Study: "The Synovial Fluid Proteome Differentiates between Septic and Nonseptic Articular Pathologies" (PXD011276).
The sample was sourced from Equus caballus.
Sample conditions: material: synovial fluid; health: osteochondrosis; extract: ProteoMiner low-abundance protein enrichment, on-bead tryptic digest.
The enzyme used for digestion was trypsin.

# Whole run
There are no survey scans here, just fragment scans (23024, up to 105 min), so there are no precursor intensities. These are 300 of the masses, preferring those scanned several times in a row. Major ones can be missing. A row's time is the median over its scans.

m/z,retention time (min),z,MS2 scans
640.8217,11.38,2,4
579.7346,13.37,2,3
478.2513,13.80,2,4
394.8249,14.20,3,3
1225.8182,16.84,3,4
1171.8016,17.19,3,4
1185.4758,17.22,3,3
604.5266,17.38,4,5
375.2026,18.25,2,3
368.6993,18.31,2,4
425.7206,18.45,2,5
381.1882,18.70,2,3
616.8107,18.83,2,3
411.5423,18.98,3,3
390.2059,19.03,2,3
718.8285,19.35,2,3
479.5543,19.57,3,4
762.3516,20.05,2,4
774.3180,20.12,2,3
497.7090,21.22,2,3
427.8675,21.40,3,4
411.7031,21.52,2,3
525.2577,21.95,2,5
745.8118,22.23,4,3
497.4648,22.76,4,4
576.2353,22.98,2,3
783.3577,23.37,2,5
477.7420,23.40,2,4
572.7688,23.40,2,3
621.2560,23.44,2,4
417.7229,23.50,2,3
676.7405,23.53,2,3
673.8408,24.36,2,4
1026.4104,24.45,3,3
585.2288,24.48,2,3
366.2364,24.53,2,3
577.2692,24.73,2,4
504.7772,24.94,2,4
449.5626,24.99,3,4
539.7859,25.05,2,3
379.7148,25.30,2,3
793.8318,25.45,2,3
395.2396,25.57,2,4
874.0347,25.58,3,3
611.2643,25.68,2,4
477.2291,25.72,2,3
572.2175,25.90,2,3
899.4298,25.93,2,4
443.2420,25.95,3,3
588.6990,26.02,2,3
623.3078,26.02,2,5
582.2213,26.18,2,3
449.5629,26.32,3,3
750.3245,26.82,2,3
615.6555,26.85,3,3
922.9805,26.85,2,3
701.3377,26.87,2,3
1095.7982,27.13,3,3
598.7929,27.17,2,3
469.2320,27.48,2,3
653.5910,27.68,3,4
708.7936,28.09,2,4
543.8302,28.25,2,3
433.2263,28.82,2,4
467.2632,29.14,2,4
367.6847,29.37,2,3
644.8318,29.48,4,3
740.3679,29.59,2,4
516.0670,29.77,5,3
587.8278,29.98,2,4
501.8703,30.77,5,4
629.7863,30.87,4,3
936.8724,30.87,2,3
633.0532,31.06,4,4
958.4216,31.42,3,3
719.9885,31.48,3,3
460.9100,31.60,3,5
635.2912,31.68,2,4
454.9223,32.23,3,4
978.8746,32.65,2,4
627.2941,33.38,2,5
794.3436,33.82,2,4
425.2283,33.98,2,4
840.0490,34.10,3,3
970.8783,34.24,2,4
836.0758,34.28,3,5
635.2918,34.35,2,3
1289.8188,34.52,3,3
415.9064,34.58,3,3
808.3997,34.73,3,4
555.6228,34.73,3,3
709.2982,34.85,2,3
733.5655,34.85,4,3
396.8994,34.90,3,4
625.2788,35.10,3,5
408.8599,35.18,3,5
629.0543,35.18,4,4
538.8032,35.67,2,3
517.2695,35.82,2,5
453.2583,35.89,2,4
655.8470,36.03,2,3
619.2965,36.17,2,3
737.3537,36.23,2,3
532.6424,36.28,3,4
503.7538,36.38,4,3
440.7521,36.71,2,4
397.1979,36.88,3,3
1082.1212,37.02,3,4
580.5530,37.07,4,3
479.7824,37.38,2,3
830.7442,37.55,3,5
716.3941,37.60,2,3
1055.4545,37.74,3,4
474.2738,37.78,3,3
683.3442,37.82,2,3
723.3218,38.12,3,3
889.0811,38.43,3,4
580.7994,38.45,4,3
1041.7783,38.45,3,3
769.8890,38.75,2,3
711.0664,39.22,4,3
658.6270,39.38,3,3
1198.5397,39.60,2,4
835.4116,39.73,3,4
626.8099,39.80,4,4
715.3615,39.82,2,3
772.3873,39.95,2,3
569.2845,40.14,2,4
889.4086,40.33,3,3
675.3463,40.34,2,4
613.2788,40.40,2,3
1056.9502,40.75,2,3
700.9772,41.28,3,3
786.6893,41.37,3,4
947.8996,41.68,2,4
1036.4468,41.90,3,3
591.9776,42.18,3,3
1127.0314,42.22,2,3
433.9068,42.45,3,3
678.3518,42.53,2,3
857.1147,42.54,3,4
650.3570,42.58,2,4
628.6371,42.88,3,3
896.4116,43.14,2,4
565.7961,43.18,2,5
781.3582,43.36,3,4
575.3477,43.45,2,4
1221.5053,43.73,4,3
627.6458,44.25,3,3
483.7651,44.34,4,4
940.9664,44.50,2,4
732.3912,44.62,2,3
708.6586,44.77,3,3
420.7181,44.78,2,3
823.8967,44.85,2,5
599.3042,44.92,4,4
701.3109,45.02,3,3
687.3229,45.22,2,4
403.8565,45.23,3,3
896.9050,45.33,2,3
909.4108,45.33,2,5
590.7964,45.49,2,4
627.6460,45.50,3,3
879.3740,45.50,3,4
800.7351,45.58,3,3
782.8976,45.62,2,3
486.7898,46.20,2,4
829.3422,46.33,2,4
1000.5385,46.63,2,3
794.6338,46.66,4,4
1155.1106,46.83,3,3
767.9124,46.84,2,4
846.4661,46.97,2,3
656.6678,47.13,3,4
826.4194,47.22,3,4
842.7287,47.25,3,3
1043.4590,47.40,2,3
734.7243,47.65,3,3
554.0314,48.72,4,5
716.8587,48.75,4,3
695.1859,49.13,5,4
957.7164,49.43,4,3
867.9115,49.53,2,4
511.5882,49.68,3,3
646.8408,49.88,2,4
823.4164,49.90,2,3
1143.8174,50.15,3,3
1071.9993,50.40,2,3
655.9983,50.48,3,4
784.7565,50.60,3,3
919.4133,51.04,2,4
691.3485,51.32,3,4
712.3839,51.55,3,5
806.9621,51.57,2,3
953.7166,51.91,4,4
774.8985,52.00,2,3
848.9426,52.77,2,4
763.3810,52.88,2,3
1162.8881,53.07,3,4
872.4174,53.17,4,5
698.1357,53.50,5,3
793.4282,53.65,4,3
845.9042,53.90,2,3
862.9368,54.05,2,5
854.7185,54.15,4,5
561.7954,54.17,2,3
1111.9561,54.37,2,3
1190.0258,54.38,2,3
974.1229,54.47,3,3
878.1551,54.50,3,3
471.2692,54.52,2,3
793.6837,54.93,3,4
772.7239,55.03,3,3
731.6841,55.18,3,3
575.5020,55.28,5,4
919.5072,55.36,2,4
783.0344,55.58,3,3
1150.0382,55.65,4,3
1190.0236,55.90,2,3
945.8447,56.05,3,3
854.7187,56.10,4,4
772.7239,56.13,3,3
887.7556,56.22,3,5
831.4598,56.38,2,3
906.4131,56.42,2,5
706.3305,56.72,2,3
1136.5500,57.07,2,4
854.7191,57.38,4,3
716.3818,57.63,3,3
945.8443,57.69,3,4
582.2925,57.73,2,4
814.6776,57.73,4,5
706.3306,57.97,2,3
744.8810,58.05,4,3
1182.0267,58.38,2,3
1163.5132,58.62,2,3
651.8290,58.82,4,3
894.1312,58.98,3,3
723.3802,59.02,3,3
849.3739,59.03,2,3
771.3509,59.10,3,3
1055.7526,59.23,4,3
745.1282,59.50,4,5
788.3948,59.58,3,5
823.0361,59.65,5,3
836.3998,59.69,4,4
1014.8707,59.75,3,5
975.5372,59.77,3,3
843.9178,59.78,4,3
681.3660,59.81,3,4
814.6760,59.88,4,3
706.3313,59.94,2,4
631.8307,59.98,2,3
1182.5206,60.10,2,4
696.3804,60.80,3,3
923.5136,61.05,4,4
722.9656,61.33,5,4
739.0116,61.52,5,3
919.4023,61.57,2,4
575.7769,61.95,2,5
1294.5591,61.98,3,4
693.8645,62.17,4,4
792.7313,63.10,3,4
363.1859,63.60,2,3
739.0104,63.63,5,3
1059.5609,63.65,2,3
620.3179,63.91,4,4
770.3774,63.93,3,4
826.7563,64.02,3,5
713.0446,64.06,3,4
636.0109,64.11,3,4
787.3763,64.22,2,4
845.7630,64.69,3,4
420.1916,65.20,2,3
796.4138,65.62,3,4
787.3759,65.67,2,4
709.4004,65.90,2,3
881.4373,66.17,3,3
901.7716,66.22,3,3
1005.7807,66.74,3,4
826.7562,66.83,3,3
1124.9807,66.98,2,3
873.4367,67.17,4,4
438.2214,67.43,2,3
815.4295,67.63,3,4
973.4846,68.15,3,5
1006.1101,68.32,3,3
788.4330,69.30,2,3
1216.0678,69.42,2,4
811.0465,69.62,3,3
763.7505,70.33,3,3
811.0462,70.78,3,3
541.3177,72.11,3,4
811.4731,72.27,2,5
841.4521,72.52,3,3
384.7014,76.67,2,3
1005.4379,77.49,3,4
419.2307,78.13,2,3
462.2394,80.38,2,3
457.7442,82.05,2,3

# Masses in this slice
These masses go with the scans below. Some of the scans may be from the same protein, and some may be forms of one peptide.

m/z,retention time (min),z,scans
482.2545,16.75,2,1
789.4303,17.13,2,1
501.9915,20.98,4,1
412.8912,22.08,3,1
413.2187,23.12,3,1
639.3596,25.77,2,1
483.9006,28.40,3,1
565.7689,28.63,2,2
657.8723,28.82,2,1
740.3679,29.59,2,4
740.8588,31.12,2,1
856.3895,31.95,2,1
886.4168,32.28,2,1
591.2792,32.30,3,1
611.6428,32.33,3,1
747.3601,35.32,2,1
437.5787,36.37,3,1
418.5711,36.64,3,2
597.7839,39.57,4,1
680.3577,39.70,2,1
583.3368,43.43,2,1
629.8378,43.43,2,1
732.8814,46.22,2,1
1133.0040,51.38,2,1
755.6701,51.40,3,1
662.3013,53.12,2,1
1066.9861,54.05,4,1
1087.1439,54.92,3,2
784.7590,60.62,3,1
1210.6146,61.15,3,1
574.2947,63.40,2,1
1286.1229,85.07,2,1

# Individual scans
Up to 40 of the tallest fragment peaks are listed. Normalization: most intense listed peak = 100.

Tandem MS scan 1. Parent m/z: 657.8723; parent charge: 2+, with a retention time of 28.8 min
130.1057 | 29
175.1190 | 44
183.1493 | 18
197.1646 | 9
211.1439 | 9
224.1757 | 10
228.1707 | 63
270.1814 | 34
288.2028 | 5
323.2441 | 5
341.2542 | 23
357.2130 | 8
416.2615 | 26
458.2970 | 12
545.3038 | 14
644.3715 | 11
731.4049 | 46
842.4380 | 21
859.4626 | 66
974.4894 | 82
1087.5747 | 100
Assigned peaks: 175.1190 [y(1)], 288.2028 [y(2)], 416.2615 [y(3)], 545.3038 [y(4)], 644.3715 [y(5)], 731.4049 [y(6)], 859.4626 [y(7)], 974.4894 [y(8)], 1087.5747 [y(9)], 228.1707 [b(2)], 341.2542 [b(3)], 842.4380 [y(7)-NH3], 211.1439 [b(2)-NH3], 323.2441 [b(3)-H2O], 357.2130 [int(KID)]
Matches:
1. VKIDQSVEQLR (99%)
From: Apolipoprotein A-IV (APOA4, A0A5F5PEE6)

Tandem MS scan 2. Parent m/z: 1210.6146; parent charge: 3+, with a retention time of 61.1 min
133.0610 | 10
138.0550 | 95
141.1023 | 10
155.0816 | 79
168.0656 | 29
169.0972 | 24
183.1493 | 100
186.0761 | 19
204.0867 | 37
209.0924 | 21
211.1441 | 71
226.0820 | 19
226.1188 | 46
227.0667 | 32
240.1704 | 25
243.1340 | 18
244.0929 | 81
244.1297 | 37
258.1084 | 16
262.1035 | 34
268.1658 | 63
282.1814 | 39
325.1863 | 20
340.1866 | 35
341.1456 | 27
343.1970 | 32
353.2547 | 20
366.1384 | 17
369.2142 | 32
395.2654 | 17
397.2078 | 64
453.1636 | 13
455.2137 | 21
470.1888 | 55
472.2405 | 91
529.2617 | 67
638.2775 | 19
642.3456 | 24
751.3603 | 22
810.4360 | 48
Assigned peaks: 133.0610 [y(1)], 262.1035 [y(2)], 472.2405 [y(4)], 529.2617 [y(5)], 642.3456 [y(6)], 810.4360 [y(8)], 244.1297 [b(2)], 343.1970 [b(3)], 244.0929 [y(2)-H2O], 455.2137 [y(4)-NH3], 226.1188 [b(2)-H2O], 325.1863 [b(3)-H2O], 268.1658 [int(LGP)], 282.1814 [int(PLA)], 340.1866 [int(PLE)], 341.1456 [int(PDQ)], 395.2654 [int(PLAL)], 397.2078 [int(ALPD)], 470.1888 [int(PDQE)], 638.2775 [int(PDQEPA)]
Matches:
1. DKVSSFFSTLKEESQDKPLALPDQEPALGPLEN (90%)
From: Apolipoprotein A-IV (APOA4, A0A5F5PEE6)

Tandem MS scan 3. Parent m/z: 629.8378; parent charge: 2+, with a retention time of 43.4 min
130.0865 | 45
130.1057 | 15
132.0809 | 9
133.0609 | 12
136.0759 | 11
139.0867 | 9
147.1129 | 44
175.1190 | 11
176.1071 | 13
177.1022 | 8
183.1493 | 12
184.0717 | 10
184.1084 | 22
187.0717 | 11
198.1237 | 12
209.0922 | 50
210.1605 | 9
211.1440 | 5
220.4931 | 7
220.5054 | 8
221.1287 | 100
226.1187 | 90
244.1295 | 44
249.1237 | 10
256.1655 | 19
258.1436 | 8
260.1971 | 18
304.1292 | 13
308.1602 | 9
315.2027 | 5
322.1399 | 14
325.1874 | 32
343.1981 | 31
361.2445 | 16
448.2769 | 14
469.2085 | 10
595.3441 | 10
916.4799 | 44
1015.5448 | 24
Assigned peaks: 147.1129 [y(1)], 260.1971 [y(2)], 361.2445 [y(3)], 448.2769 [y(4)], 595.3441 [y(5)], 916.4799 [y(8)], 1015.5448 [y(9)], 244.1295 [b(2)], 343.1981 [b(3)], 130.0865 [y(1)-NH3], 226.1187 [b(2)-H2O], 325.1874 [b(3)-H2O], 315.2027 [a(3)], 304.1292 [int(SSF-H2O)], 322.1399 [int(SSF)], 469.2085 [int(SSFF)]
Matches:
1. DKVSSFFSTLK (99%)
From: Apolipoprotein A-IV (APOA4, A0A5F5PEE6)

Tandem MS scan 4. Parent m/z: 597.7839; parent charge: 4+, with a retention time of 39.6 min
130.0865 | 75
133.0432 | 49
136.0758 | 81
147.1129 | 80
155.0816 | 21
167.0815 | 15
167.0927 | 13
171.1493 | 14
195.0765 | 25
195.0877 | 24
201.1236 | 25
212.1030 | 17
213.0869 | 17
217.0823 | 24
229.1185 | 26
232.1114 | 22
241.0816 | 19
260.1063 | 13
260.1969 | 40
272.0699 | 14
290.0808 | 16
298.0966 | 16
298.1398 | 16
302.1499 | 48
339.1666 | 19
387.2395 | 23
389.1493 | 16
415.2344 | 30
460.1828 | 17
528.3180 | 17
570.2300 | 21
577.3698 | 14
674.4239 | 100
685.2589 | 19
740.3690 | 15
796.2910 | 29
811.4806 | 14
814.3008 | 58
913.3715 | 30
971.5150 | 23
Assigned peaks: 147.1129 [y(1)], 260.1969 [y(2)], 577.3698 [y(5)], 674.4239 [y(6)], 811.4806 [y(7)], 971.5150 [y(8)], 130.0865 [y(1)-NH3], 241.0816 [b(2)-NH3], 460.1828 [b(4)-H2O], 685.2589 [b(6)-NH3], 814.3008 [b(7)-NH3], 913.3715 [b(8)-NH3], 155.0816 [int(PG)], 167.0927 [int(GH-CO)], 195.0877 [int(GH)], 201.1236 [int(EV-CO)], 217.0823 [int(SE)], 229.1185 [int(EV)], 232.1114 [int(C[Carbamidomethyl]V-CO)], 260.1063 [int(C[Carbamidomethyl]V)], 272.0699 [int(EC[Carbamidomethyl]-H2O)], 290.0808 [int(EC[Carbamidomethyl])], 298.0966 [int(C[Carbamidomethyl]H)], 302.1499 [int(PGF)], 389.1493 [int(VEC[Carbamidomethyl])], 415.2344 [int(PGFL)], 528.3180 [int(PGFLL)], 133.0432 [imm(C(cam))], 136.0758 [imm(Y)]
Matches:
1. QEYGHSEVVEC[Carbamidomethyl]VC[Carbamidomethyl]HPGFLLK (90%)
From: Complement factor H (CFH, F7E3H8)

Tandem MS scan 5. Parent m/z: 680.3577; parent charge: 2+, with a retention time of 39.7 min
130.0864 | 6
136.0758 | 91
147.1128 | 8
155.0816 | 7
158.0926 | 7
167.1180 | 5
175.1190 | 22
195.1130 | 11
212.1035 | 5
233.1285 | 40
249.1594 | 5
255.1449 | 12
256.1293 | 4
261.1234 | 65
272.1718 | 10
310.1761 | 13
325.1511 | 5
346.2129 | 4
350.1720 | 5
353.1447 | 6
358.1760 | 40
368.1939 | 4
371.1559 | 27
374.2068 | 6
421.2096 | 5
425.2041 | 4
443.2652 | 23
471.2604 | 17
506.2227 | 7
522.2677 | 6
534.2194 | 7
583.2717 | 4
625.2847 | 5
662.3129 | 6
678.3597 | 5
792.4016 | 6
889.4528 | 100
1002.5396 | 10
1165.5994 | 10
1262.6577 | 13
Assigned peaks: 175.1190 [y(1)], 272.1718 [y(2)], 522.2677 [y(4)], 678.3597 [y(6)], 792.4016 [y(7)], 889.4528 [y(8)], 1002.5396 [y(9)], 1165.5994 [y(10)], 1262.6577 [y(11)], 195.1130 [b(2)], 358.1760 [b(3)], 471.2604 [b(4)], 158.0926 [y(1)-NH3], 255.1449 [y(2)-NH3], 167.1180 [a(2)], 443.2652 [a(4)], 212.1035 [int(PN)], 233.1285 [int(PY-CO)], 261.1234 [int(PY)], 350.1720 [int(VYS)], 368.1939 [int(PNGV)], 374.2068 [int(PYI)], 136.0758 [imm(Y)]
Matches:
1. PPYIPNGVYSPR (99%)
From: Complement factor H (CFH, F7E3H8)

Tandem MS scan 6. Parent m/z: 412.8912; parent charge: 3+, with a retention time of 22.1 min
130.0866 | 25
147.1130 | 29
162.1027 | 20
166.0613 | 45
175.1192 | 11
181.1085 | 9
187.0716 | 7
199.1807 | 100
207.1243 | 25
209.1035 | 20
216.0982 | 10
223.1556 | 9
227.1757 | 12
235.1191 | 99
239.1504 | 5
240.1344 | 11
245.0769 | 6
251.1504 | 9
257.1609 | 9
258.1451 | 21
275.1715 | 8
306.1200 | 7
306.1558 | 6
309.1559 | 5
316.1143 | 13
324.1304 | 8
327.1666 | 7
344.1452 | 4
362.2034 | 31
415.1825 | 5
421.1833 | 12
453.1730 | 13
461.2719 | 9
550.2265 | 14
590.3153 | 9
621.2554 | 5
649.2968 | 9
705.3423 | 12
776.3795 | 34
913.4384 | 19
Assigned peaks: 147.1130 [y(1)], 275.1715 [y(2)], 362.2034 [y(3)], 461.2719 [y(4)], 590.3153 [y(5)], 705.3423 [y(6)], 913.4384 [y(8)], 227.1757 [b(2)], 130.0866 [y(1)-NH3], 257.1609 [y(2)-H2O], 258.1451 [y(2)-NH3], 199.1807 [a(2)], 181.1085 [int(HA-CO)], 187.0716 [int(AD)], 207.1243 [int(PH-CO)], 209.1035 [int(HA)], 216.0982 [int(SQ)], 235.1191 [int(PH)], 245.0769 [int(DE)], 306.1558 [int(PHA)], 316.1143 [int(ADE)], 324.1304 [int(HAD)], 344.1452 [int(DEV)], 415.1825 [int(ADEV)], 421.1833 [int(PHAD)], 453.1730 [int(HADE)], 550.2265 [int(PHADE)], 649.2968 [int(PHADEV)]
Matches:
1. LLPHADEVSQK (99%)
From: Apolipoprotein A-IV (APOA4, A0A5F5PEE6)

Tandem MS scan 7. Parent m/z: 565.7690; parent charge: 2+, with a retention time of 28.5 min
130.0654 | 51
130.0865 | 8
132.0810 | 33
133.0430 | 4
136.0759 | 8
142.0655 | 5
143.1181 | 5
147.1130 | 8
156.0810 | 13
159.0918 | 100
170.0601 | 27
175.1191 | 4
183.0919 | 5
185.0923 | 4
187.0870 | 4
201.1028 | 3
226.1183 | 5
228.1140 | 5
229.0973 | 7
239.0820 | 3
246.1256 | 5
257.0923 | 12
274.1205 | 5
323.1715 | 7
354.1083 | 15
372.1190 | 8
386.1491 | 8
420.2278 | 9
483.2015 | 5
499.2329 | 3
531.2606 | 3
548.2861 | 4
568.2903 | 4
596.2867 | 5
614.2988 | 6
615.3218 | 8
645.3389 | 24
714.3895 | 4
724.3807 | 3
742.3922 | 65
Assigned peaks: 147.1130 [y(1)], 420.2278 [y(3)], 548.2861 [y(4)], 645.3389 [y(5)], 323.1715 [y(5)²⁺], 742.3922 [y(6)], 274.1205 [b(2)], 130.0865 [y(1)-NH3], 531.2606 [y(4)-NH3], 246.1256 [a(2)], 226.1183 [int(PQ)], 386.1491 [int(PQC[Carbamidomethyl])], 483.2015 [int(PPQC[Carbamidomethyl])], 499.2329 [int(PQC[Carbamidomethyl]I)], 596.2867 [int(PPQC[Carbamidomethyl]I)], 133.0430 [imm(C(cam))], 159.0918 [imm(W)]
Matches:
1. WSDPPQC[Carbamidomethyl]IK (99%)
From: Complement factor H (CFH, F7E3H8)

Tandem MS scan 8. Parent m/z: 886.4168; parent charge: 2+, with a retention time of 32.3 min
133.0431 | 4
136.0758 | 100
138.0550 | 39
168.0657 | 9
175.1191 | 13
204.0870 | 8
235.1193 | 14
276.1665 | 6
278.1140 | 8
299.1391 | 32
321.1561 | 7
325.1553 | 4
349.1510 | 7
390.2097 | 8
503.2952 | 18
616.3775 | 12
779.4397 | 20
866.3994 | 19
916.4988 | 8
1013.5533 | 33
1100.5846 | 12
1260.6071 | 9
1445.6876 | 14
Assigned peaks: 175.1191 [y(1)], 276.1665 [y(2)], 390.2097 [y(3)], 503.2952 [y(4)], 616.3775 [y(5)], 779.4397 [y(6)], 916.4988 [y(7)], 1013.5533 [y(8)], 1100.5846 [y(9)], 1260.6071 [y(10)], 1445.6876 [y(13)], 299.1391 [a(2)], 235.1193 [int(PH)], 278.1140 [int(YGG)], 349.1510 [int(YGGA)], 133.0431 [imm(C(cam))], 136.0758 [imm(Y)]
Matches:
1. YYGGAC[Carbamidomethyl]SPHYILNTR (99%)
From: Complement component C8 beta chain (C8B, A0A3Q2LBD1)

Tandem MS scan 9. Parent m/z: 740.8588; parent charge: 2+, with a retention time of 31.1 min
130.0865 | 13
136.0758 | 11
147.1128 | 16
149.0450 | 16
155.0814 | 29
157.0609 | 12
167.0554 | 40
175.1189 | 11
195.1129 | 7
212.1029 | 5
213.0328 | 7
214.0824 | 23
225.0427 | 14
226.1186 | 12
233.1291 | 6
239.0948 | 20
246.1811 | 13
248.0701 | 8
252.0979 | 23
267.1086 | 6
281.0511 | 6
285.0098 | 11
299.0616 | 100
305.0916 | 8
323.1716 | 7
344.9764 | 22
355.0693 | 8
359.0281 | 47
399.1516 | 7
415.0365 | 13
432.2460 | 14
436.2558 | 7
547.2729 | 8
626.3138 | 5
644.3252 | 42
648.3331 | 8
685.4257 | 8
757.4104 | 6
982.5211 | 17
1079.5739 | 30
Assigned peaks: 147.1128 [y(1)], 246.1811 [y(2)], 432.2460 [y(4)], 547.2729 [y(5)], 644.3252 [y(6)], 757.4104 [y(7)], 982.5211 [y(9)], 1079.5739 [y(10)], 248.0701 [b(2)], 305.0916 [b(3)], 130.0865 [y(1)-NH3], 626.3138 [y(6)-H2O], 323.1716 [int(PPQ)], 399.1516 [int(PN[Deamidated]GE)], 436.2558 [int(PPQL)], 648.3331 [int(PPQLPN[Deamidated])]
Matches:
1. SC[Carbamidomethyl]GPPPQLPN[Deamidated]GEVK (99%)
From: Complement factor H (CFH, F7E3H8)

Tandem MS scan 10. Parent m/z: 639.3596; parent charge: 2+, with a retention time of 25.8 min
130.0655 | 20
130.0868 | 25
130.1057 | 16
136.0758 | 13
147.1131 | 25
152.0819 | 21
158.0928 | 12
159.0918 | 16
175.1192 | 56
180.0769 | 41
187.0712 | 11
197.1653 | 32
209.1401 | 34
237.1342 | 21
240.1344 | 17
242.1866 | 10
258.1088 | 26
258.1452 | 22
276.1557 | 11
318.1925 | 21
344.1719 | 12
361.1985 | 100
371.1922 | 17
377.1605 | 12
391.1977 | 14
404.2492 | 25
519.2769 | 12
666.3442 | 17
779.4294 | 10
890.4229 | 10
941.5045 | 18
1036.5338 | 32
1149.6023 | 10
Assigned peaks: 147.1131 [y(1)], 276.1557 [y(2)], 404.2492 [y(3)], 519.2769 [y(4)], 666.3442 [y(5)], 779.4294 [y(6)], 1036.5338 [y(9)], 1149.6023 [y(10)], 242.1866 [b(2)], 130.0868 [y(1)-NH3], 258.1452 [y(2)-H2O], 258.1088 [int(DAA)], 371.1922 [int(IDAA)], 391.1977 [int(FDK)]
Matches:
1. KIDAAIFDKEK (99%)
From: Stromelysin-1 (MMP3, Q28397)

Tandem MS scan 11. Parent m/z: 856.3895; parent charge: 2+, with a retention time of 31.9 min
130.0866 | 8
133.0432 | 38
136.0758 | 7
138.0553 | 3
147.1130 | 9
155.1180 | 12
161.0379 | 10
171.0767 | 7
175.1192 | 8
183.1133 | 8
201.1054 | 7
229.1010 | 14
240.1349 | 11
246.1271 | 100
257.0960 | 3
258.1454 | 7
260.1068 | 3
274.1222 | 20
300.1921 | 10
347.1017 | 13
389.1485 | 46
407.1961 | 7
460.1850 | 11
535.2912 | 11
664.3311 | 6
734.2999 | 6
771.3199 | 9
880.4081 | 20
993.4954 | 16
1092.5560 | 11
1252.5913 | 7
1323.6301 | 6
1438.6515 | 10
Assigned peaks: 147.1130 [y(1)], 407.1961 [y(3)], 535.2912 [y(4)], 664.3311 [y(5)], 880.4081 [y(7)], 993.4954 [y(8)], 1092.5560 [y(9)], 1252.5913 [y(10)], 1323.6301 [y(11)], 1438.6515 [y(12)], 274.1222 [b(2)], 389.1485 [b(3)], 460.1850 [b(4)], 130.0866 [y(1)-NH3], 258.1454 [y(2)-H2O], 133.0432 [a(1)], 246.1271 [a(2)], 260.1068 [int(C[Carbamidomethyl]V)], 300.1921 [int(VIS)], 347.1017 [int(DAC[Carbamidomethyl])]
Matches:
1. C[Carbamidomethyl]LDAC[Carbamidomethyl]VISEEKMEK (99%)
From: Complement factor H (CFH, F7E3H8)

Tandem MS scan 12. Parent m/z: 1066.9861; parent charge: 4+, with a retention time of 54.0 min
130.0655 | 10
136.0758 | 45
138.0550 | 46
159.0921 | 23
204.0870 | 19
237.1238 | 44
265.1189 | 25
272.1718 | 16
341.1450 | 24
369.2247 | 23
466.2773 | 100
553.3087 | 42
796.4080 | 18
Assigned peaks: 272.1718 [y(2)], 369.2247 [y(3)], 466.2773 [y(4)], 553.3087 [y(5)], 796.4080 [y(7)], 265.1189 [b(2)], 237.1238 [a(2)], 341.1450 [int(PDQ)], 136.0758 [imm(Y)], 159.0921 [imm(W)]
Matches:
1. TYLQGESVKVEC[Carbamidomethyl]YSGYSLPDQQSLMTC[Carbamidomethyl]TENGWSPPPR (60%)
2. other (40%)
From: Complement factor H (CFH, F7E3H8), if the peptide is right

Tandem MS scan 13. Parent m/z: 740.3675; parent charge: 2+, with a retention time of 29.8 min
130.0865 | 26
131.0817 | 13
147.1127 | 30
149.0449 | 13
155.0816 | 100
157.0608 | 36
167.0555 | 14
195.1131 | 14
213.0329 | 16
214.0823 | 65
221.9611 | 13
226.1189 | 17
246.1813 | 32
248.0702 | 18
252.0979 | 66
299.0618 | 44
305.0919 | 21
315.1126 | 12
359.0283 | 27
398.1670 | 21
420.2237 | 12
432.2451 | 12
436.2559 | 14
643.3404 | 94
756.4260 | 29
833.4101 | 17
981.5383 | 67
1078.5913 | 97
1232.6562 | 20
Compared with scan 9, the neutral mass is about 0.98 Da lighter. Shared peaks include that scan's b(2), b(3), y(1), y(2) and y(4). Moved by the same mass: that scan's y(6) to 643.3404, y(7) to 756.4260, y(9) to 981.5383, y(10) to 1078.5913.
Assigned peaks: 147.1127 [y(1)], 246.1813 [y(2)], 432.2451 [y(4)], 643.3404 [y(6)], 756.4260 [y(7)], 981.5383 [y(9)], 1078.5913 [y(10)], 1232.6562 [y(12)], 248.0702 [b(2)], 305.0919 [b(3)], 130.0865 [y(1)-NH3], 155.0816 [int(GP)], 195.1131 [int(PP)], 226.1189 [int(PQ)], 315.1126 [int(C[Carbamidomethyl]GP)], 398.1670 [int(PNGE)], 420.2237 [int(PPPQ)], 436.2559 [int(PPQL)]
Matches:
1. SC[Carbamidomethyl]GPPPQLPNGEVK (99%)
From: Complement factor H (CFH, F7E3H8)

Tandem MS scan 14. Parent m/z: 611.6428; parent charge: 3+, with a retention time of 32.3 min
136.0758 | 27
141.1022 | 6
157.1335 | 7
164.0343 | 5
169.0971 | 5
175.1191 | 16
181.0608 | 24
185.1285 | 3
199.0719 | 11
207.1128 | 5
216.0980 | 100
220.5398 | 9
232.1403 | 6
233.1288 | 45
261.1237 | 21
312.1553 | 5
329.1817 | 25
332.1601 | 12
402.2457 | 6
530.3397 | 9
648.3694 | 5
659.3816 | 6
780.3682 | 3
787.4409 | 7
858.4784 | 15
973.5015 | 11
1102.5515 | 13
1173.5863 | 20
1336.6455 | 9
Assigned peaks: 175.1191 [y(1)], 402.2457 [y(3)], 530.3397 [y(4)], 659.3816 [y(5)], 787.4409 [y(6)], 858.4784 [y(7)], 973.5015 [y(8)], 1102.5515 [y(9)], 1173.5863 [y(10)], 1336.6455 [y(11)], 216.0980 [b(2)], 329.1817 [b(3)], 199.0719 [b(2)-NH3], 312.1553 [b(3)-NH3], 141.1022 [int(AP-CO)], 157.1335 [int(LA-CO)], 169.0971 [int(AP)], 185.1285 [int(LA)], 233.1288 [int(PY-CO)], 261.1237 [int(PY)], 332.1601 [int(APY)], 136.0758 [imm(Y)]
Matches:
1. SQLAPYAEDAQEKLNR (99%)
From: Apolipoprotein A-IV (APOA4, A0A5F5PEE6)

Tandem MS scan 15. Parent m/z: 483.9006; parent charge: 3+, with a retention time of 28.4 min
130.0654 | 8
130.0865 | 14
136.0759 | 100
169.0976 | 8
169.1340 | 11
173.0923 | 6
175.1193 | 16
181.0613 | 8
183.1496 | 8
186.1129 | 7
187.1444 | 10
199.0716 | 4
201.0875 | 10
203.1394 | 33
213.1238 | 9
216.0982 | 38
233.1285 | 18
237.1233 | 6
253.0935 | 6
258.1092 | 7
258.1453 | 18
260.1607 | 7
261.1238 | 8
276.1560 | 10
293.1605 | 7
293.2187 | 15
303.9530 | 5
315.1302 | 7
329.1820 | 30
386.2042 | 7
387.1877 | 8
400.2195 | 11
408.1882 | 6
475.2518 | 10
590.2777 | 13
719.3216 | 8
Compared with scan 14, this peptide measures about 383.23 Da lighter. Recurring here: scan 14's b(2) and b(3). Shifted by that mass: scan 14's y(5) to 276.1560 (y(2) here), y(7) to 475.2518 (y(4) here), y(8) to 590.2777 (y(5) here), y(9) to 719.3216 (y(6) here).
Assigned peaks: 276.1560 [y(2)], 475.2518 [y(4)], 590.2777 [y(5)], 719.3216 [y(6)], 216.0982 [b(2)], 329.1820 [b(3)], 400.2195 [b(4)], 130.0865 [y(1)-NH3], 258.1453 [y(2)-H2O], 386.2042 [y(3)-H2O], 387.1877 [y(3)-NH3], 199.0716 [b(2)-NH3], 169.0976 [int(AP)], 173.0923 [int(AE-CO)], 201.0875 [int(AE)], 233.1285 [int(PY-CO)], 258.1092 [int(QE)], 261.1238 [int(PY)], 315.1302 [int(DAQ)], 136.0759 [imm(Y)]
Matches:
1. SQLAPYAEDAQEK (99%)
From: Apolipoprotein A-IV (APOA4, A0A5F5PEE6)

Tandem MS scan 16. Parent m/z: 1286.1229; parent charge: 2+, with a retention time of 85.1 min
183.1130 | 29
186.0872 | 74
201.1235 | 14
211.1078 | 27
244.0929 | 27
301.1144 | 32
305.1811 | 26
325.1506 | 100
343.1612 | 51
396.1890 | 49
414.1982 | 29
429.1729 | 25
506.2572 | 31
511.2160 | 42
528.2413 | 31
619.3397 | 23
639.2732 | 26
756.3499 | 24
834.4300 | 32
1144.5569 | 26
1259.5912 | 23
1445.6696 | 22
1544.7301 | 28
Assigned peaks: 305.1811 [y(3)], 506.2572 [y(5)], 619.3397 [y(6)], 834.4300 [y(8)], 1144.5569 [y(10)], 1259.5912 [y(11)], 1445.6696 [y(12)], 1544.7301 [y(13)], 343.1612 [b(3)], 414.1982 [b(4)], 756.3499 [b(7)], 211.1078 [b(2)-H2O], 325.1506 [b(3)-H2O], 396.1890 [b(4)-H2O], 511.2160 [b(5)-H2O], 639.2732 [b(6)-H2O], 201.1235 [a(2)], 186.0872 [int(NA)], 244.0929 [int(DQ)], 301.1144 [int(NAD)], 429.1729 [int(NADQ)]
Matches:
1. EVNADQVATVVWDYFSQLSNSAK (99%)
From: Apolipoprotein A-IV (APOA4, A0A5F5PEE6)

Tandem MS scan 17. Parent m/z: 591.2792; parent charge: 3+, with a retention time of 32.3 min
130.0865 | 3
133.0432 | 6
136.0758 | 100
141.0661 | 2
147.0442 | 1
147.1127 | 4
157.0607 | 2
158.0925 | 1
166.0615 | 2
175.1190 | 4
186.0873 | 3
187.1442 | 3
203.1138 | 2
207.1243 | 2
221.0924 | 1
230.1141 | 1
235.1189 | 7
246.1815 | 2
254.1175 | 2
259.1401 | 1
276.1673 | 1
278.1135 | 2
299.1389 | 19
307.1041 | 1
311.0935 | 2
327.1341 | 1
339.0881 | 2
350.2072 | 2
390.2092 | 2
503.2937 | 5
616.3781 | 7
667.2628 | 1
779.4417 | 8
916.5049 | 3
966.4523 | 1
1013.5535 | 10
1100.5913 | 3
Same neutral mass as scan 8, in a different charge state and at about the same time. Recurring here: scan 8's y(2), y(3), y(4), y(5), y(6), y(7), y(8) and y(9).
Assigned peaks: 175.1190 [y(1)], 276.1673 [y(2)], 390.2092 [y(3)], 503.2937 [y(4)], 616.3781 [y(5)], 779.4417 [y(6)], 916.5049 [y(7)], 1013.5535 [y(8)], 1100.5913 [y(9)], 327.1341 [b(2)], 158.0925 [y(1)-NH3], 259.1401 [y(2)-NH3], 299.1389 [a(2)], 186.0873 [int(GGA)], 207.1243 [int(PH-CO)], 221.0924 [int(YG)], 235.1189 [int(PH)], 278.1135 [int(YGG)], 133.0432 [imm(C(cam))], 136.0758 [imm(Y)]
Matches:
1. YYGGAC[Carbamidomethyl]SPHYILNTR (99%)
From: Complement component C8 beta chain (C8B, A0A3Q2LBD1)

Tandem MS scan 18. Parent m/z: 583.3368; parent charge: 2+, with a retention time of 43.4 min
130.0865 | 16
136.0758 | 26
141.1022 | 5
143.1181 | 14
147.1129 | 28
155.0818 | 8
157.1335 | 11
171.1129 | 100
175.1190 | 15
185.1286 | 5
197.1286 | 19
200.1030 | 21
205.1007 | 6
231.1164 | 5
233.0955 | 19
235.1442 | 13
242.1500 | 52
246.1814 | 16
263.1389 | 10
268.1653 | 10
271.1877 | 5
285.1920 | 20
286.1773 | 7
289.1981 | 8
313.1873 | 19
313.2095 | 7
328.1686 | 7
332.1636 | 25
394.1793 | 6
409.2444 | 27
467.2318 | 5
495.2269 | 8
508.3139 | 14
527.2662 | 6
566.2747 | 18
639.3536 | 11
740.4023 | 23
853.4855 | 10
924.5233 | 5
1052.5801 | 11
Assigned peaks: 147.1129 [y(1)], 246.1814 [y(2)], 409.2444 [y(3)], 508.3139 [y(4)], 639.3536 [y(5)], 740.4023 [y(6)], 853.4855 [y(7)], 924.5233 [y(8)], 1052.5801 [y(10)], 171.1129 [b(2)], 242.1500 [b(3)], 313.1873 [b(4)], 130.0865 [y(1)-NH3], 143.1181 [a(2)], 285.1920 [a(4)], 157.1335 [int(AI-CO)], 185.1286 [int(AI)], 200.1030 [int(GAA)], 205.1007 [int(TM-CO)], 231.1164 [int(MV)], 233.0955 [int(TM)], 235.1442 [int(VY-CO)], 263.1389 [int(VY)], 268.1653 [int(AIT-H2O)], 286.1773 [int(AIT)], 332.1636 [int(TMV)], 394.1793 [int(MVY)], 495.2269 [int(TMVY)], 136.0758 [imm(Y)]
Matches:
1. IGAAITMVYVK (99%)
From: Complement component C8 beta chain (C8B, A0A3Q2LBD1)

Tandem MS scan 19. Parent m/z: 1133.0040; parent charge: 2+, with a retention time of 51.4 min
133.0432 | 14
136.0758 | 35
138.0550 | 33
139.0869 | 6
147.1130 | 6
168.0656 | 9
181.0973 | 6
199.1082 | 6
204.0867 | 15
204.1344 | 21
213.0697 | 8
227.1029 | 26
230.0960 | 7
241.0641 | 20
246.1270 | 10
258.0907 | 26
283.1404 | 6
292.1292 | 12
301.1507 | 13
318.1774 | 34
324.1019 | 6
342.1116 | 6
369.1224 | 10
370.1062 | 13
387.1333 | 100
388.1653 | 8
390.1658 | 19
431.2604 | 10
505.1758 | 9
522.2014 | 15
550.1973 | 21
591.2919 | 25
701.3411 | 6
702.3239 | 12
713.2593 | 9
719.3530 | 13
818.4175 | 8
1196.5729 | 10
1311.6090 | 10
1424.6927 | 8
Assigned peaks: 147.1130 [y(1)], 204.1344 [y(2)], 318.1774 [y(3)], 431.2604 [y(4)], 591.2919 [y(5)], 719.3530 [y(6)], 818.4175 [y(7)], 1196.5729 [y(11)], 1311.6090 [y(12)], 1424.6927 [y(13)], 258.0907 [b(2)], 387.1333 [b(3)], 550.1973 [b(4)], 713.2593 [b(5)], 301.1507 [y(3)-NH3], 702.3239 [y(6)-NH3], 369.1224 [b(3)-H2O], 133.0432 [a(1)], 230.0960 [a(2)], 522.2014 [a(4)], 199.1082 [int(PE-CO)], 227.1029 [int(PE)], 292.1292 [int(YQ)], 388.1653 [int(VQC[Carbamidomethyl])], 390.1658 [int(PEY)], 136.0758 [imm(Y)]
Matches:
1. C[Carbamidomethyl]PEYYQLDGSSFVQC[Carbamidomethyl]INGK (99%)
From: Complement factor H (CFH, F7E3H8)

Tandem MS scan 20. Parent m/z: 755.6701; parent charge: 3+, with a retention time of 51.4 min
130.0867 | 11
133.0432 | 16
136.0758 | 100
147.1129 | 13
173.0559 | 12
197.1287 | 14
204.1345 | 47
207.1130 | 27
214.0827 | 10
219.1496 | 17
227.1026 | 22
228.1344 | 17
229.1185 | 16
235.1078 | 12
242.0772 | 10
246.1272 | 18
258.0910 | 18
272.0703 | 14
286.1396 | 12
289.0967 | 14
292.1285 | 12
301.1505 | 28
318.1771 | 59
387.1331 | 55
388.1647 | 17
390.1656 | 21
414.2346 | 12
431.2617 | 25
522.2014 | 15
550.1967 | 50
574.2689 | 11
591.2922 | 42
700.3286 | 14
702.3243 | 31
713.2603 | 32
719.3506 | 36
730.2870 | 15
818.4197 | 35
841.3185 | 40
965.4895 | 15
The same neutral mass as scan 19, in a different charge state and at about the same time. Recurring here: scan 19's b(5), y(1), y(2), y(3), y(4), y(5), y(6) and y(7).
Assigned peaks: 147.1129 [y(1)], 204.1345 [y(2)], 318.1771 [y(3)], 431.2617 [y(4)], 591.2922 [y(5)], 719.3506 [y(6)], 818.4197 [y(7)], 965.4895 [y(8)], 258.0910 [b(2)], 387.1331 [b(3)], 550.1967 [b(4)], 713.2603 [b(5)], 841.3185 [b(6)], 130.0867 [y(1)-NH3], 301.1505 [y(3)-NH3], 414.2346 [y(4)-NH3], 574.2689 [y(5)-NH3], 702.3243 [y(6)-NH3], 133.0432 [a(1)], 522.2014 [a(4)], 173.0559 [int(DG)], 207.1130 [int(SF-CO)], 227.1026 [int(PE)], 228.1344 [int(VQ)], 229.1185 [int(LD)], 235.1078 [int(SF)], 286.1396 [int(LDG)], 289.0967 [int(QC[Carbamidomethyl])], 292.1285 [int(YQ)], 388.1647 [int(VQC[Carbamidomethyl])], 390.1656 [int(PEY)], 136.0758 [imm(Y)]
Matches:
1. C[Carbamidomethyl]PEYYQLDGSSFVQC[Carbamidomethyl]INGK (99%)
From: Complement factor H (CFH, F7E3H8)

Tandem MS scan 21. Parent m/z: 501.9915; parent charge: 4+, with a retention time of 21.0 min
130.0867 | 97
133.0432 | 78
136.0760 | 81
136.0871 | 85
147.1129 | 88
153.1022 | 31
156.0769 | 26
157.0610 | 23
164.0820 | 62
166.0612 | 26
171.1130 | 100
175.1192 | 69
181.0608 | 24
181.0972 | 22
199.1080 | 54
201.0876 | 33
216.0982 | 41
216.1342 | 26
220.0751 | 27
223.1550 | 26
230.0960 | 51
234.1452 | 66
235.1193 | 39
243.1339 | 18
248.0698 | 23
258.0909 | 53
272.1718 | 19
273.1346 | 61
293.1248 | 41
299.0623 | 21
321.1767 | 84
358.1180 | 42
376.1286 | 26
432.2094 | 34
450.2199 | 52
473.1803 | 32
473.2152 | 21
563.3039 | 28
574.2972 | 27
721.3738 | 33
Assigned peaks: 147.1129 [y(1)], 234.1452 [y(2)], 321.1767 [y(3)], 450.2199 [y(4)], 563.3039 [y(5)], 721.3738 [y(7)], 199.1080 [b(2)], 130.0867 [y(1)-NH3], 216.1342 [y(2)-H2O], 432.2094 [y(4)-H2O], 181.0972 [b(2)-H2O], 171.1130 [a(2)], 358.1180 [int(C[Carbamidomethyl]SQ-H2O)], 376.1286 [int(C[Carbamidomethyl]SQ)], 473.1803 [int(PC[Carbamidomethyl]SQ)], 574.2972 [int(PPHIE)], 133.0432 [imm(C(cam))]
Matches:
1. TPC[Carbamidomethyl]SQPPHIEHGTIESSK (90%)
From: Complement factor H (CFH, F7E3H8)

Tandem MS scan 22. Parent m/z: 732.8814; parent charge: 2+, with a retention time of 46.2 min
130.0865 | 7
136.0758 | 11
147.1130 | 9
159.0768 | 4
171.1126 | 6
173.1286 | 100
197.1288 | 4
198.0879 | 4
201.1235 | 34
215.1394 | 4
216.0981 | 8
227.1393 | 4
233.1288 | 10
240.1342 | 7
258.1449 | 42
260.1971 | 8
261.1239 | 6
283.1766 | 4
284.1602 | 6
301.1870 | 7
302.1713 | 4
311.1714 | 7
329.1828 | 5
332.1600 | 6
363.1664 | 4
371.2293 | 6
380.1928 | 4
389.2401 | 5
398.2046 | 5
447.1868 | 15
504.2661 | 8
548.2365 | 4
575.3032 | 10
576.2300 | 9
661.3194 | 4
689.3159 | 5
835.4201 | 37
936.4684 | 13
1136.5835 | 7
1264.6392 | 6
Assigned peaks: 147.1130 [y(1)], 260.1971 [y(2)], 389.2401 [y(3)], 504.2661 [y(4)], 575.3032 [y(5)], 835.4201 [y(7)], 936.4684 [y(8)], 1136.5835 [y(10)], 1264.6392 [y(12)], 201.1235 [b(2)], 258.1449 [b(3)], 329.1828 [b(4)], 130.0865 [y(1)-NH3], 371.2293 [y(3)-H2O], 240.1342 [b(3)-H2O], 311.1714 [b(4)-H2O], 398.2046 [b(5)-H2O], 173.1286 [a(2)], 301.1870 [a(4)], 159.0768 [int(AS)], 171.1126 [int(LG)], 197.1288 [int(LT-H2O)], 198.0879 [int(GAS-H2O)], 215.1394 [int(LT)], 216.0981 [int(GAS)], 233.1288 [int(PY-CO)], 261.1239 [int(PY)], 284.1602 [int(SLT-H2O)], 302.1713 [int(SLT)], 332.1600 [int(PYA)], 447.1868 [int(PYAD)], 576.2300 [int(PYADQ[Deamidated])], 689.3159 [int(PYADQ[Deamidated]L)], 136.0758 [imm(Y)]
Matches:
1. SLGASLTPYADQ[Deamidated]LK (99%)
From: Apolipoprotein A-IV (APOA4, A0A5F5PEE6)

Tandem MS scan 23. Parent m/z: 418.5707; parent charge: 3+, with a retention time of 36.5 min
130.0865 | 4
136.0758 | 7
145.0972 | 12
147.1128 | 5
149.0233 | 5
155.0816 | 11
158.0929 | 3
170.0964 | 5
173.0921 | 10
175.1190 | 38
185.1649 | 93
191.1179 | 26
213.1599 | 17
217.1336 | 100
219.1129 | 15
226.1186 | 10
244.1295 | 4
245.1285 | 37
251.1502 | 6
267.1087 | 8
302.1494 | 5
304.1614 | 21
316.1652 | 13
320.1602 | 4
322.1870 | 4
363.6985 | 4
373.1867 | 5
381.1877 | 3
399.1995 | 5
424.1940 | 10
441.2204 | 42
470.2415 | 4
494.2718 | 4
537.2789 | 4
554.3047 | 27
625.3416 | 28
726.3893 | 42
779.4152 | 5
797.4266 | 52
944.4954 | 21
Assigned peaks: 175.1190 [y(1)], 304.1614 [y(2)], 441.2204 [y(3)], 554.3047 [y(4)], 625.3416 [y(5)], 726.3893 [y(6)], 363.6985 [y(6)²⁺], 797.4266 [y(7)], 944.4954 [y(8)], 213.1599 [b(2)], 158.0929 [y(1)-NH3], 424.1940 [y(3)-NH3], 537.2789 [y(4)-NH3], 779.4152 [y(7)-H2O], 185.1649 [a(2)], 145.0972 [int(AT-CO)], 155.0816 [int(AT-H2O)], 173.0921 [int(AT)], 191.1179 [int(FA-CO)], 217.1336 [int(PF-CO)], 219.1129 [int(FA)], 226.1186 [int(ATA-H2O)], 244.1295 [int(ATA)], 245.1285 [int(PF)], 251.1502 [int(LH)], 267.1087 [int(HE)], 302.1494 [int(FAT-H2O)], 316.1652 [int(PFA)], 320.1602 [int(FAT)], 322.1870 [int(ALH)]
Matches:
1. LVPFATALHER (99%)
From: Apolipoprotein A-IV (APOA4, A0A5F5PEE6)

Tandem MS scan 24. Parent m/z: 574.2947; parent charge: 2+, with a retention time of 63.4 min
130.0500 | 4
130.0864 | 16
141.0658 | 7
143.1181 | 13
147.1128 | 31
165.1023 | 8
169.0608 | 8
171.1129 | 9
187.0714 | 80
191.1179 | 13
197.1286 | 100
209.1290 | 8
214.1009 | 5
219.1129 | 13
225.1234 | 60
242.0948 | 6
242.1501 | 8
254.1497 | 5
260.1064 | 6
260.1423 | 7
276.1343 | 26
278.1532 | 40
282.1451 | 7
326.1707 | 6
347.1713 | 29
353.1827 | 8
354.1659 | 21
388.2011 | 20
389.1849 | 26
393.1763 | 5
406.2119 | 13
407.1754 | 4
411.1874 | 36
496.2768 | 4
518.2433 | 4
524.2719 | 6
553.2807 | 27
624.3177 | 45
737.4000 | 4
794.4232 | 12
Assigned peaks: 147.1128 [y(1)], 278.1532 [y(2)], 406.2119 [y(3)], 553.2807 [y(4)], 624.3177 [y(5)], 737.4000 [y(6)], 794.4232 [y(7)], 225.1234 [b(2)], 354.1659 [b(3)], 411.1874 [b(4)], 524.2719 [b(5)], 130.0864 [y(1)-NH3], 260.1423 [y(2)-H2O], 388.2011 [y(3)-H2O], 389.1849 [y(3)-NH3], 393.1763 [b(4)-H2O], 197.1286 [a(2)], 326.1707 [a(3)], 496.2768 [a(5)], 143.1181 [int(GL-CO)], 169.0608 [int(EG-H2O)], 171.1129 [int(GL)], 187.0714 [int(EG)], 191.1179 [int(AF-CO)], 219.1129 [int(AF)], 242.1501 [int(GLA)], 260.1064 [int(QM)], 276.1343 [int(FQ)], 347.1713 [int(AFQ)], 407.1754 [int(FQM)]
Matches:
1. [Gln->pyro-Glu]-QLEGLAFQMK (99%)
From: Apolipoprotein A-IV (APOA4, A0A5F5PEE6)

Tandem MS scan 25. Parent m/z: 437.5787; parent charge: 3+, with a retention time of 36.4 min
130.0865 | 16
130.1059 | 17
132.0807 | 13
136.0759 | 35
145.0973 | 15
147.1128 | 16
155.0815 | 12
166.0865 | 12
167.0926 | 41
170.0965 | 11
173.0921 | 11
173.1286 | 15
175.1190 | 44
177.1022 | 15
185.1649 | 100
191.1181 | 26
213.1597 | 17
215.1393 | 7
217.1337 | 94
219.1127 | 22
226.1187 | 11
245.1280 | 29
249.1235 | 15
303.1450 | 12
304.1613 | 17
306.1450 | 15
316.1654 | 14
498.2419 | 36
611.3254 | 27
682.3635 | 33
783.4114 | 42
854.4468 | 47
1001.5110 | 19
Compared with scan 23, this peptide measures about 57.02 Da heavier. The peaks in common include that scan's b(2), y(1) and y(2). Shifted by that mass: scan 23's y(3) to 498.2419, y(4) to 611.3254, y(5) to 682.3635, y(6) to 783.4114, y(7) to 854.4468.
Assigned peaks: 175.1190 [y(1)], 304.1613 [y(2)], 498.2419 [y(3)], 611.3254 [y(4)], 682.3635 [y(5)], 783.4114 [y(6)], 854.4468 [y(7)], 1001.5110 [y(8)], 213.1597 [b(2)], 185.1649 [a(2)], 145.0973 [int(AT-CO)], 155.0815 [int(AT-H2O)], 173.0921 [int(AT)], 191.1181 [int(FA-CO)], 217.1337 [int(PF-CO)], 219.1127 [int(FA)], 245.1280 [int(PF)], 316.1654 [int(PFA)]
Matches:
1. LVPFATALH[Carbamidomethyl]ER (75%)
2. other (25%)
From: Apolipoprotein A-IV (APOA4, A0A5F5PEE6), if the peptide is right

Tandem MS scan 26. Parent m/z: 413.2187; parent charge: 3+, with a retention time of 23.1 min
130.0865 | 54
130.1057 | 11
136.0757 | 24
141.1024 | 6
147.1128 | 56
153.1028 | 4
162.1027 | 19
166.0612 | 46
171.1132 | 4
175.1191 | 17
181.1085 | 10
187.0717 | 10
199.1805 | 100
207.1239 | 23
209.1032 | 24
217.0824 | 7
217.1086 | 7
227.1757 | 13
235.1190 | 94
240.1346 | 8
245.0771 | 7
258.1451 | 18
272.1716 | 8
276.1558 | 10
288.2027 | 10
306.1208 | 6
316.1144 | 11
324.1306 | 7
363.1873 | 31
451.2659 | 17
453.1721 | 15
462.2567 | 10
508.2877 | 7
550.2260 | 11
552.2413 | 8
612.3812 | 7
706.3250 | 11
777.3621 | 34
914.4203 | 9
Against scan 6, the neutral mass is about 0.98 Da heavier. Recurring here: that scan's b(2) and y(1). Moved by the same mass: scan 6's y(2) to 276.1558, y(3) to 363.1873, y(4) to 462.2567, y(6) to 706.3250, y(8) to 914.4203.
Assigned peaks: 147.1128 [y(1)], 276.1558 [y(2)], 363.1873 [y(3)], 462.2567 [y(4)], 706.3250 [y(6)], 777.3621 [y(7)], 914.4203 [y(8)], 227.1757 [b(2)], 130.0865 [y(1)-NH3], 258.1451 [y(2)-H2O], 199.1805 [a(2)], 181.1085 [int(HA-CO)], 187.0717 [int(AD)], 207.1239 [int(PH-CO)], 209.1032 [int(HA)], 217.0824 [int(SQ[Deamidated])], 235.1190 [int(PH)], 245.0771 [int(DE)], 316.1144 [int(ADE)], 324.1306 [int(HAD)], 453.1721 [int(HADE)], 550.2260 [int(PHADE)]
Matches:
1. LLPHADEVSQ[Deamidated]K (99%)
From: Apolipoprotein A-IV (APOA4, A0A5F5PEE6)

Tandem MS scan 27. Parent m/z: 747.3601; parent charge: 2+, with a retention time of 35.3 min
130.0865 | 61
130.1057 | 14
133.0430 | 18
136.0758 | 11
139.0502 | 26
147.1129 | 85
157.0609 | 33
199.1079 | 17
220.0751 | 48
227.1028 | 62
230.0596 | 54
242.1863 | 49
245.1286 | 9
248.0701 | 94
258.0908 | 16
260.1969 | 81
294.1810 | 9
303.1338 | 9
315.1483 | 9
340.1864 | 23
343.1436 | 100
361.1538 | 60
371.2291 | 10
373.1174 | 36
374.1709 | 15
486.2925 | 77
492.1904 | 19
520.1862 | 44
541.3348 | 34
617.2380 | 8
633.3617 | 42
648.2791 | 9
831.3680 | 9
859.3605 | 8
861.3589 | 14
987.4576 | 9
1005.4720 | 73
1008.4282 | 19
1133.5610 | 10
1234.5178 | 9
Assigned peaks: 147.1129 [y(1)], 260.1969 [y(2)], 486.2925 [y(4)], 633.3617 [y(5)], 1005.4720 [y(8)], 1133.5610 [y(9)], 248.0701 [b(2)], 361.1538 [b(3)], 861.3589 [b(7)], 1008.4282 [b(8)], 1234.5178 [b(10)], 130.0865 [y(1)-NH3], 242.1863 [y(2)-H2O], 371.2291 [y(3)-H2O], 987.4576 [y(8)-H2O], 230.0596 [b(2)-H2O], 343.1436 [b(3)-H2O], 133.0430 [a(1)], 220.0751 [a(2)], 199.1079 [int(PE-CO)], 227.1028 [int(PE)], 245.1286 [int(FP)], 258.0908 [int(PC[Carbamidomethyl])], 340.1864 [int(PEI)], 373.1174 [int(PC[Carbamidomethyl]D)], 374.1709 [int(FPE)], 520.1862 [int(PC[Carbamidomethyl]DF)], 617.2380 [int(PC[Carbamidomethyl]DFP)]
Matches:
1. C[Carbamidomethyl]SLKPC[Carbamidomethyl]DFPEIK (99%)
From: Complement factor H (CFH, F7E3H8)

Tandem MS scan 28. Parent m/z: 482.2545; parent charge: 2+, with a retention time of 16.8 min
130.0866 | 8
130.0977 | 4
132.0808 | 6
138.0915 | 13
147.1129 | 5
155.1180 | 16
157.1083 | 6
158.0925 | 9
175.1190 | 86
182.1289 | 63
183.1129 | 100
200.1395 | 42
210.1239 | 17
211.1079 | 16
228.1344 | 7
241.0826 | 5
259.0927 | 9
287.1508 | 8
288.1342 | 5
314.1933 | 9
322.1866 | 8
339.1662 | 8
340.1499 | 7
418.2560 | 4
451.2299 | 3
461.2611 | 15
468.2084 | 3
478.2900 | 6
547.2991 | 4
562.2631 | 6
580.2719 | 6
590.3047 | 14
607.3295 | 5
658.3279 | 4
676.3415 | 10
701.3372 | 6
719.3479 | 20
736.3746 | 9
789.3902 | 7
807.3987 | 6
Assigned peaks: 175.1190 [y(1)], 478.2900 [y(3)], 607.3295 [y(4)], 736.3746 [y(5)], 228.1344 [b(2)], 789.3902 [b(6)], 157.1083 [y(1)-H2O], 158.0925 [y(1)-NH3], 314.1933 [y(2)-NH3], 461.2611 [y(3)-NH3], 590.3047 [y(4)-NH3], 719.3479 [y(5)-NH3], 210.1239 [b(2)-H2O], 211.1079 [b(2)-NH3], 339.1662 [b(3)-H2O], 340.1499 [b(3)-NH3], 468.2084 [b(4)-H2O], 200.1395 [a(2)], 241.0826 [int(EE-H2O)], 259.0927 [int(EE)], 562.2631 [int(EEFR)]
Matches:
1. QVEEFRR (80%)
2. other (20%)
From: Apolipoprotein A-IV (APOA4, A0A5F5PEE6), if the peptide is right

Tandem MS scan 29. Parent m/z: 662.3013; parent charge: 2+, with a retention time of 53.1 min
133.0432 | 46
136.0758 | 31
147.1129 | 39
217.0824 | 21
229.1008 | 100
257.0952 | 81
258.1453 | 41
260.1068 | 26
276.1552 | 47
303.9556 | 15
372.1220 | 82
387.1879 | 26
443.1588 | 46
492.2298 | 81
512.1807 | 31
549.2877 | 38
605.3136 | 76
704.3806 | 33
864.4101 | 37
Compared with scan 11, this peptide measures about 388.18 Da lighter. The peaks in common include that scan's y(1). Shifted by that mass: scan 11's y(5) to 276.1552 (y(2) here), y(7) to 492.2298 (y(4) here), y(8) to 605.3136 (y(5) here), y(9) to 704.3806 (y(6) here), y(10) to 864.4101 (y(7) here).
Assigned peaks: 147.1129 [y(1)], 276.1552 [y(2)], 492.2298 [y(4)], 605.3136 [y(5)], 704.3806 [y(6)], 864.4101 [y(7)], 258.1453 [y(2)-H2O], 387.1879 [y(3)-H2O], 133.0432 [a(1)], 217.0824 [int(SE)], 260.1068 [int(C[Carbamidomethyl]V)]
Matches:
1. C[Carbamidomethyl]LDAC[Carbamidomethyl]VISEEK (99%)
From: Complement factor H (CFH, F7E3H8)

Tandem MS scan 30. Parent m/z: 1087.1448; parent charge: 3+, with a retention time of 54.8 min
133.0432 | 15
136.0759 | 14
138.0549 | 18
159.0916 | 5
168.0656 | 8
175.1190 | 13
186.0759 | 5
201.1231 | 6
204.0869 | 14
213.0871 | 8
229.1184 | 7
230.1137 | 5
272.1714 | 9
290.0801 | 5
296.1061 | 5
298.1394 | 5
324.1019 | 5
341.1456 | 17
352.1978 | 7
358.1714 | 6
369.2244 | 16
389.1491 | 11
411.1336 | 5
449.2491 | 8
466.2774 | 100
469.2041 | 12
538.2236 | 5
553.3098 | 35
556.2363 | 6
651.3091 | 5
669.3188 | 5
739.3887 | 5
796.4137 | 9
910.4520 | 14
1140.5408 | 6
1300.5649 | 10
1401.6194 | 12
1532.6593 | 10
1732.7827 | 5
Assigned peaks: 175.1190 [y(1)], 272.1714 [y(2)], 369.2244 [y(3)], 466.2774 [y(4)], 553.3098 [y(5)], 739.3887 [y(6)], 796.4137 [y(7)], 910.4520 [y(8)], 1140.5408 [y(10)], 1300.5649 [y(11)], 1401.6194 [y(12)], 1532.6593 [y(13)], 1732.7827 [y(15)], 229.1184 [b(2)], 389.1491 [b(3)], 352.1978 [y(3)-NH3], 449.2491 [y(4)-NH3], 201.1231 [a(2)], 213.0871 [int(PD)], 290.0801 [int(EC[Carbamidomethyl])], 296.1061 [int(C[Carbamidomethyl]Y-CO)], 324.1019 [int(C[Carbamidomethyl]Y)], 341.1456 [int(PDQ)], 411.1336 [int(C[Carbamidomethyl]YS)], 469.2041 [int(PDQQ)], 556.2363 [int(PDQQS)], 669.3188 [int(PDQQSL)], 133.0432 [imm(C(cam))], 136.0759 [imm(Y)], 159.0916 [imm(W)]
Matches:
1. VEC[Carbamidomethyl]YSGYSLPDQQSLMTC[Carbamidomethyl]TENGWSPPPR (99%)
From: Complement factor H (CFH, F7E3H8)

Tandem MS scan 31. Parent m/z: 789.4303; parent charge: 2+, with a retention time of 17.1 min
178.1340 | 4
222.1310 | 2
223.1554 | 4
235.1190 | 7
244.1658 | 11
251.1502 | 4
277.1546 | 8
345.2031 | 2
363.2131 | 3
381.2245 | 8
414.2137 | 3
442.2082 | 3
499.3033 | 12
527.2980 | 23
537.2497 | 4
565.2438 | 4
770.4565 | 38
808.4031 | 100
Assigned peaks: 770.4565 [y(6)], 537.2497 [b(4)], 808.4031 [b(7)]
Matches:
1. WNHVASLQRPEIK (35%)
2. other (65%)
From: TBC1 domain family member 19 (TBC1D19, A0A3Q2H160), if the peptide is right

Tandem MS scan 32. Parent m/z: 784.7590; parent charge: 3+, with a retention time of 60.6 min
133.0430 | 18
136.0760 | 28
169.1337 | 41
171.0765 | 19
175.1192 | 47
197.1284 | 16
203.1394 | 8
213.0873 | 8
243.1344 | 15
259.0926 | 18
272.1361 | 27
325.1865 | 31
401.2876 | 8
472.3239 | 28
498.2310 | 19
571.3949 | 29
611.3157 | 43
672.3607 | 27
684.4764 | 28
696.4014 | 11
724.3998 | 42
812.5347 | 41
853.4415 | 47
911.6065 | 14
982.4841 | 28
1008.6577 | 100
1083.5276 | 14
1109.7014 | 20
Assigned peaks: 175.1192 [y(1)], 401.2876 [y(3)], 472.3239 [y(4)], 571.3949 [y(5)], 684.4764 [y(6)], 812.5347 [y(7)], 911.6065 [y(8)], 1008.6577 [y(9)], 1109.7014 [y(10)], 272.1361 [b(2)], 498.2310 [b(4)], 611.3157 [b(5)], 724.3998 [b(6)], 853.4415 [b(7)], 982.4841 [b(8)], 1083.5276 [b(9)], 696.4014 [a(6)], 169.1337 [int(PV-CO)], 197.1284 [int(PV)], 213.0873 [int(DP)], 243.1344 [int(EL)], 259.0926 [int(EE)], 325.1865 [int(PVQ)], 133.0430 [imm(C(cam))]
Matches:
1. RDPELLEETC[Carbamidomethyl]TPVQLVALIR (99%)
From: Multiple inositol polyphosphate phosphatase 1 (MINPP1, A0A9L0TIY7)

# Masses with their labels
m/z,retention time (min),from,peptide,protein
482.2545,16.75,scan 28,QVEEFRR (uncertain),"APOA4, if the peptide is right"
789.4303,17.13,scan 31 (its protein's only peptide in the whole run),WNHVASLQRPEIK (only a guess),"TBC1D19, if the peptide is right (rests on one peptide)"
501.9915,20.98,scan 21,TPC[Carbamidomethyl]SQPPHIEHGTIESSK,CFH
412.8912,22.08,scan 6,LLPHADEVSQK,APOA4
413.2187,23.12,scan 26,LLPHADEVSQ[Deamidated]K,APOA4
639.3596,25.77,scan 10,KIDAAIFDKEK,MMP3
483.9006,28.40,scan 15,SQLAPYAEDAQEK,APOA4
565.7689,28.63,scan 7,WSDPPQC[Carbamidomethyl]IK,CFH
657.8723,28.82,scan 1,VKIDQSVEQLR,APOA4
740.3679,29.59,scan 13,SC[Carbamidomethyl]GPPPQLPNGEVK,CFH
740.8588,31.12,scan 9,SC[Carbamidomethyl]GPPPQLPN[Deamidated]GEVK,CFH
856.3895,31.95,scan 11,C[Carbamidomethyl]LDAC[Carbamidomethyl]VISEEKMEK,CFH
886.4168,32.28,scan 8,YYGGAC[Carbamidomethyl]SPHYILNTR,C8B
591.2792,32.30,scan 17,YYGGAC[Carbamidomethyl]SPHYILNTR,C8B
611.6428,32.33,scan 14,SQLAPYAEDAQEKLNR,APOA4
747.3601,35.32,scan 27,C[Carbamidomethyl]SLKPC[Carbamidomethyl]DFPEIK,CFH
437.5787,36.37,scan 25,LVPFATALH[Carbamidomethyl]ER (uncertain),"APOA4, if the peptide is right"
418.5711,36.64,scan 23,LVPFATALHER,APOA4
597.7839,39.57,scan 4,QEYGHSEVVEC[Carbamidomethyl]VC[Carbamidomethyl]HPGFLLK,CFH
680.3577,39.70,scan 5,PPYIPNGVYSPR,CFH
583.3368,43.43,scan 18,IGAAITMVYVK,C8B
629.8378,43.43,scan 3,DKVSSFFSTLK,APOA4
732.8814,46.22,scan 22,SLGASLTPYADQ[Deamidated]LK,APOA4
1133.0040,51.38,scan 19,C[Carbamidomethyl]PEYYQLDGSSFVQC[Carbamidomethyl]INGK,CFH
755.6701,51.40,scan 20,C[Carbamidomethyl]PEYYQLDGSSFVQC[Carbamidomethyl]INGK,CFH
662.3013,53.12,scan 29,C[Carbamidomethyl]LDAC[Carbamidomethyl]VISEEK,CFH
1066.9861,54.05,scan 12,TYLQGESVKVEC[Carbamidomethyl]YSGYSLPDQQSLMTC[Carbamidomethyl]TENGWSPPPR (uncertain),"CFH, if the peptide is right"
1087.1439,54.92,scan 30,VEC[Carbamidomethyl]YSGYSLPDQQSLMTC[Carbamidomethyl]TENGWSPPPR,CFH
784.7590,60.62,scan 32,RDPELLEETC[Carbamidomethyl]TPVQLVALIR,MINPP1
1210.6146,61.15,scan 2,DKVSSFFSTLKEESQDKPLALPDQEPALGPLEN,APOA4
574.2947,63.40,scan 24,[Gln->pyro-Glu]-QLEGLAFQMK,APOA4
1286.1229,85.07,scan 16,EVNADQVATVVWDYFSQLSNSAK,APOA4

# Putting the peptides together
- Scans 1, 2, 3, 6, 14, 15, 16, 22, 23, 24 and 26: 10 peptides of Apolipoprotein A-IV (APOA4, A0A5F5PEE6). These scans cover residues 21-43, 80-90, 113-123, 174-187, 210-246 and 349-381 of its 381 residues. Scans 25 and 28 may belong here too.
- Scans 4, 5, 7, 9, 11, 13, 19, 20, 21, 27, 29 and 30: 10 peptides of Complement factor H (CFH, F7E3H8). These scans cover residues 277-288, 328-339, 422-449, 637-650, 655-674, 874-891, 992-1000, 1032-1050 and 1118-1131 of its 1192 residues. Scan 12 may belong here too.
- Scans 8, 17 and 18: 2 peptides of Complement component C8 beta chain (C8B, A0A3Q2LBD1). These scans cover residues 195-209 and 385-395 of its 590 residues.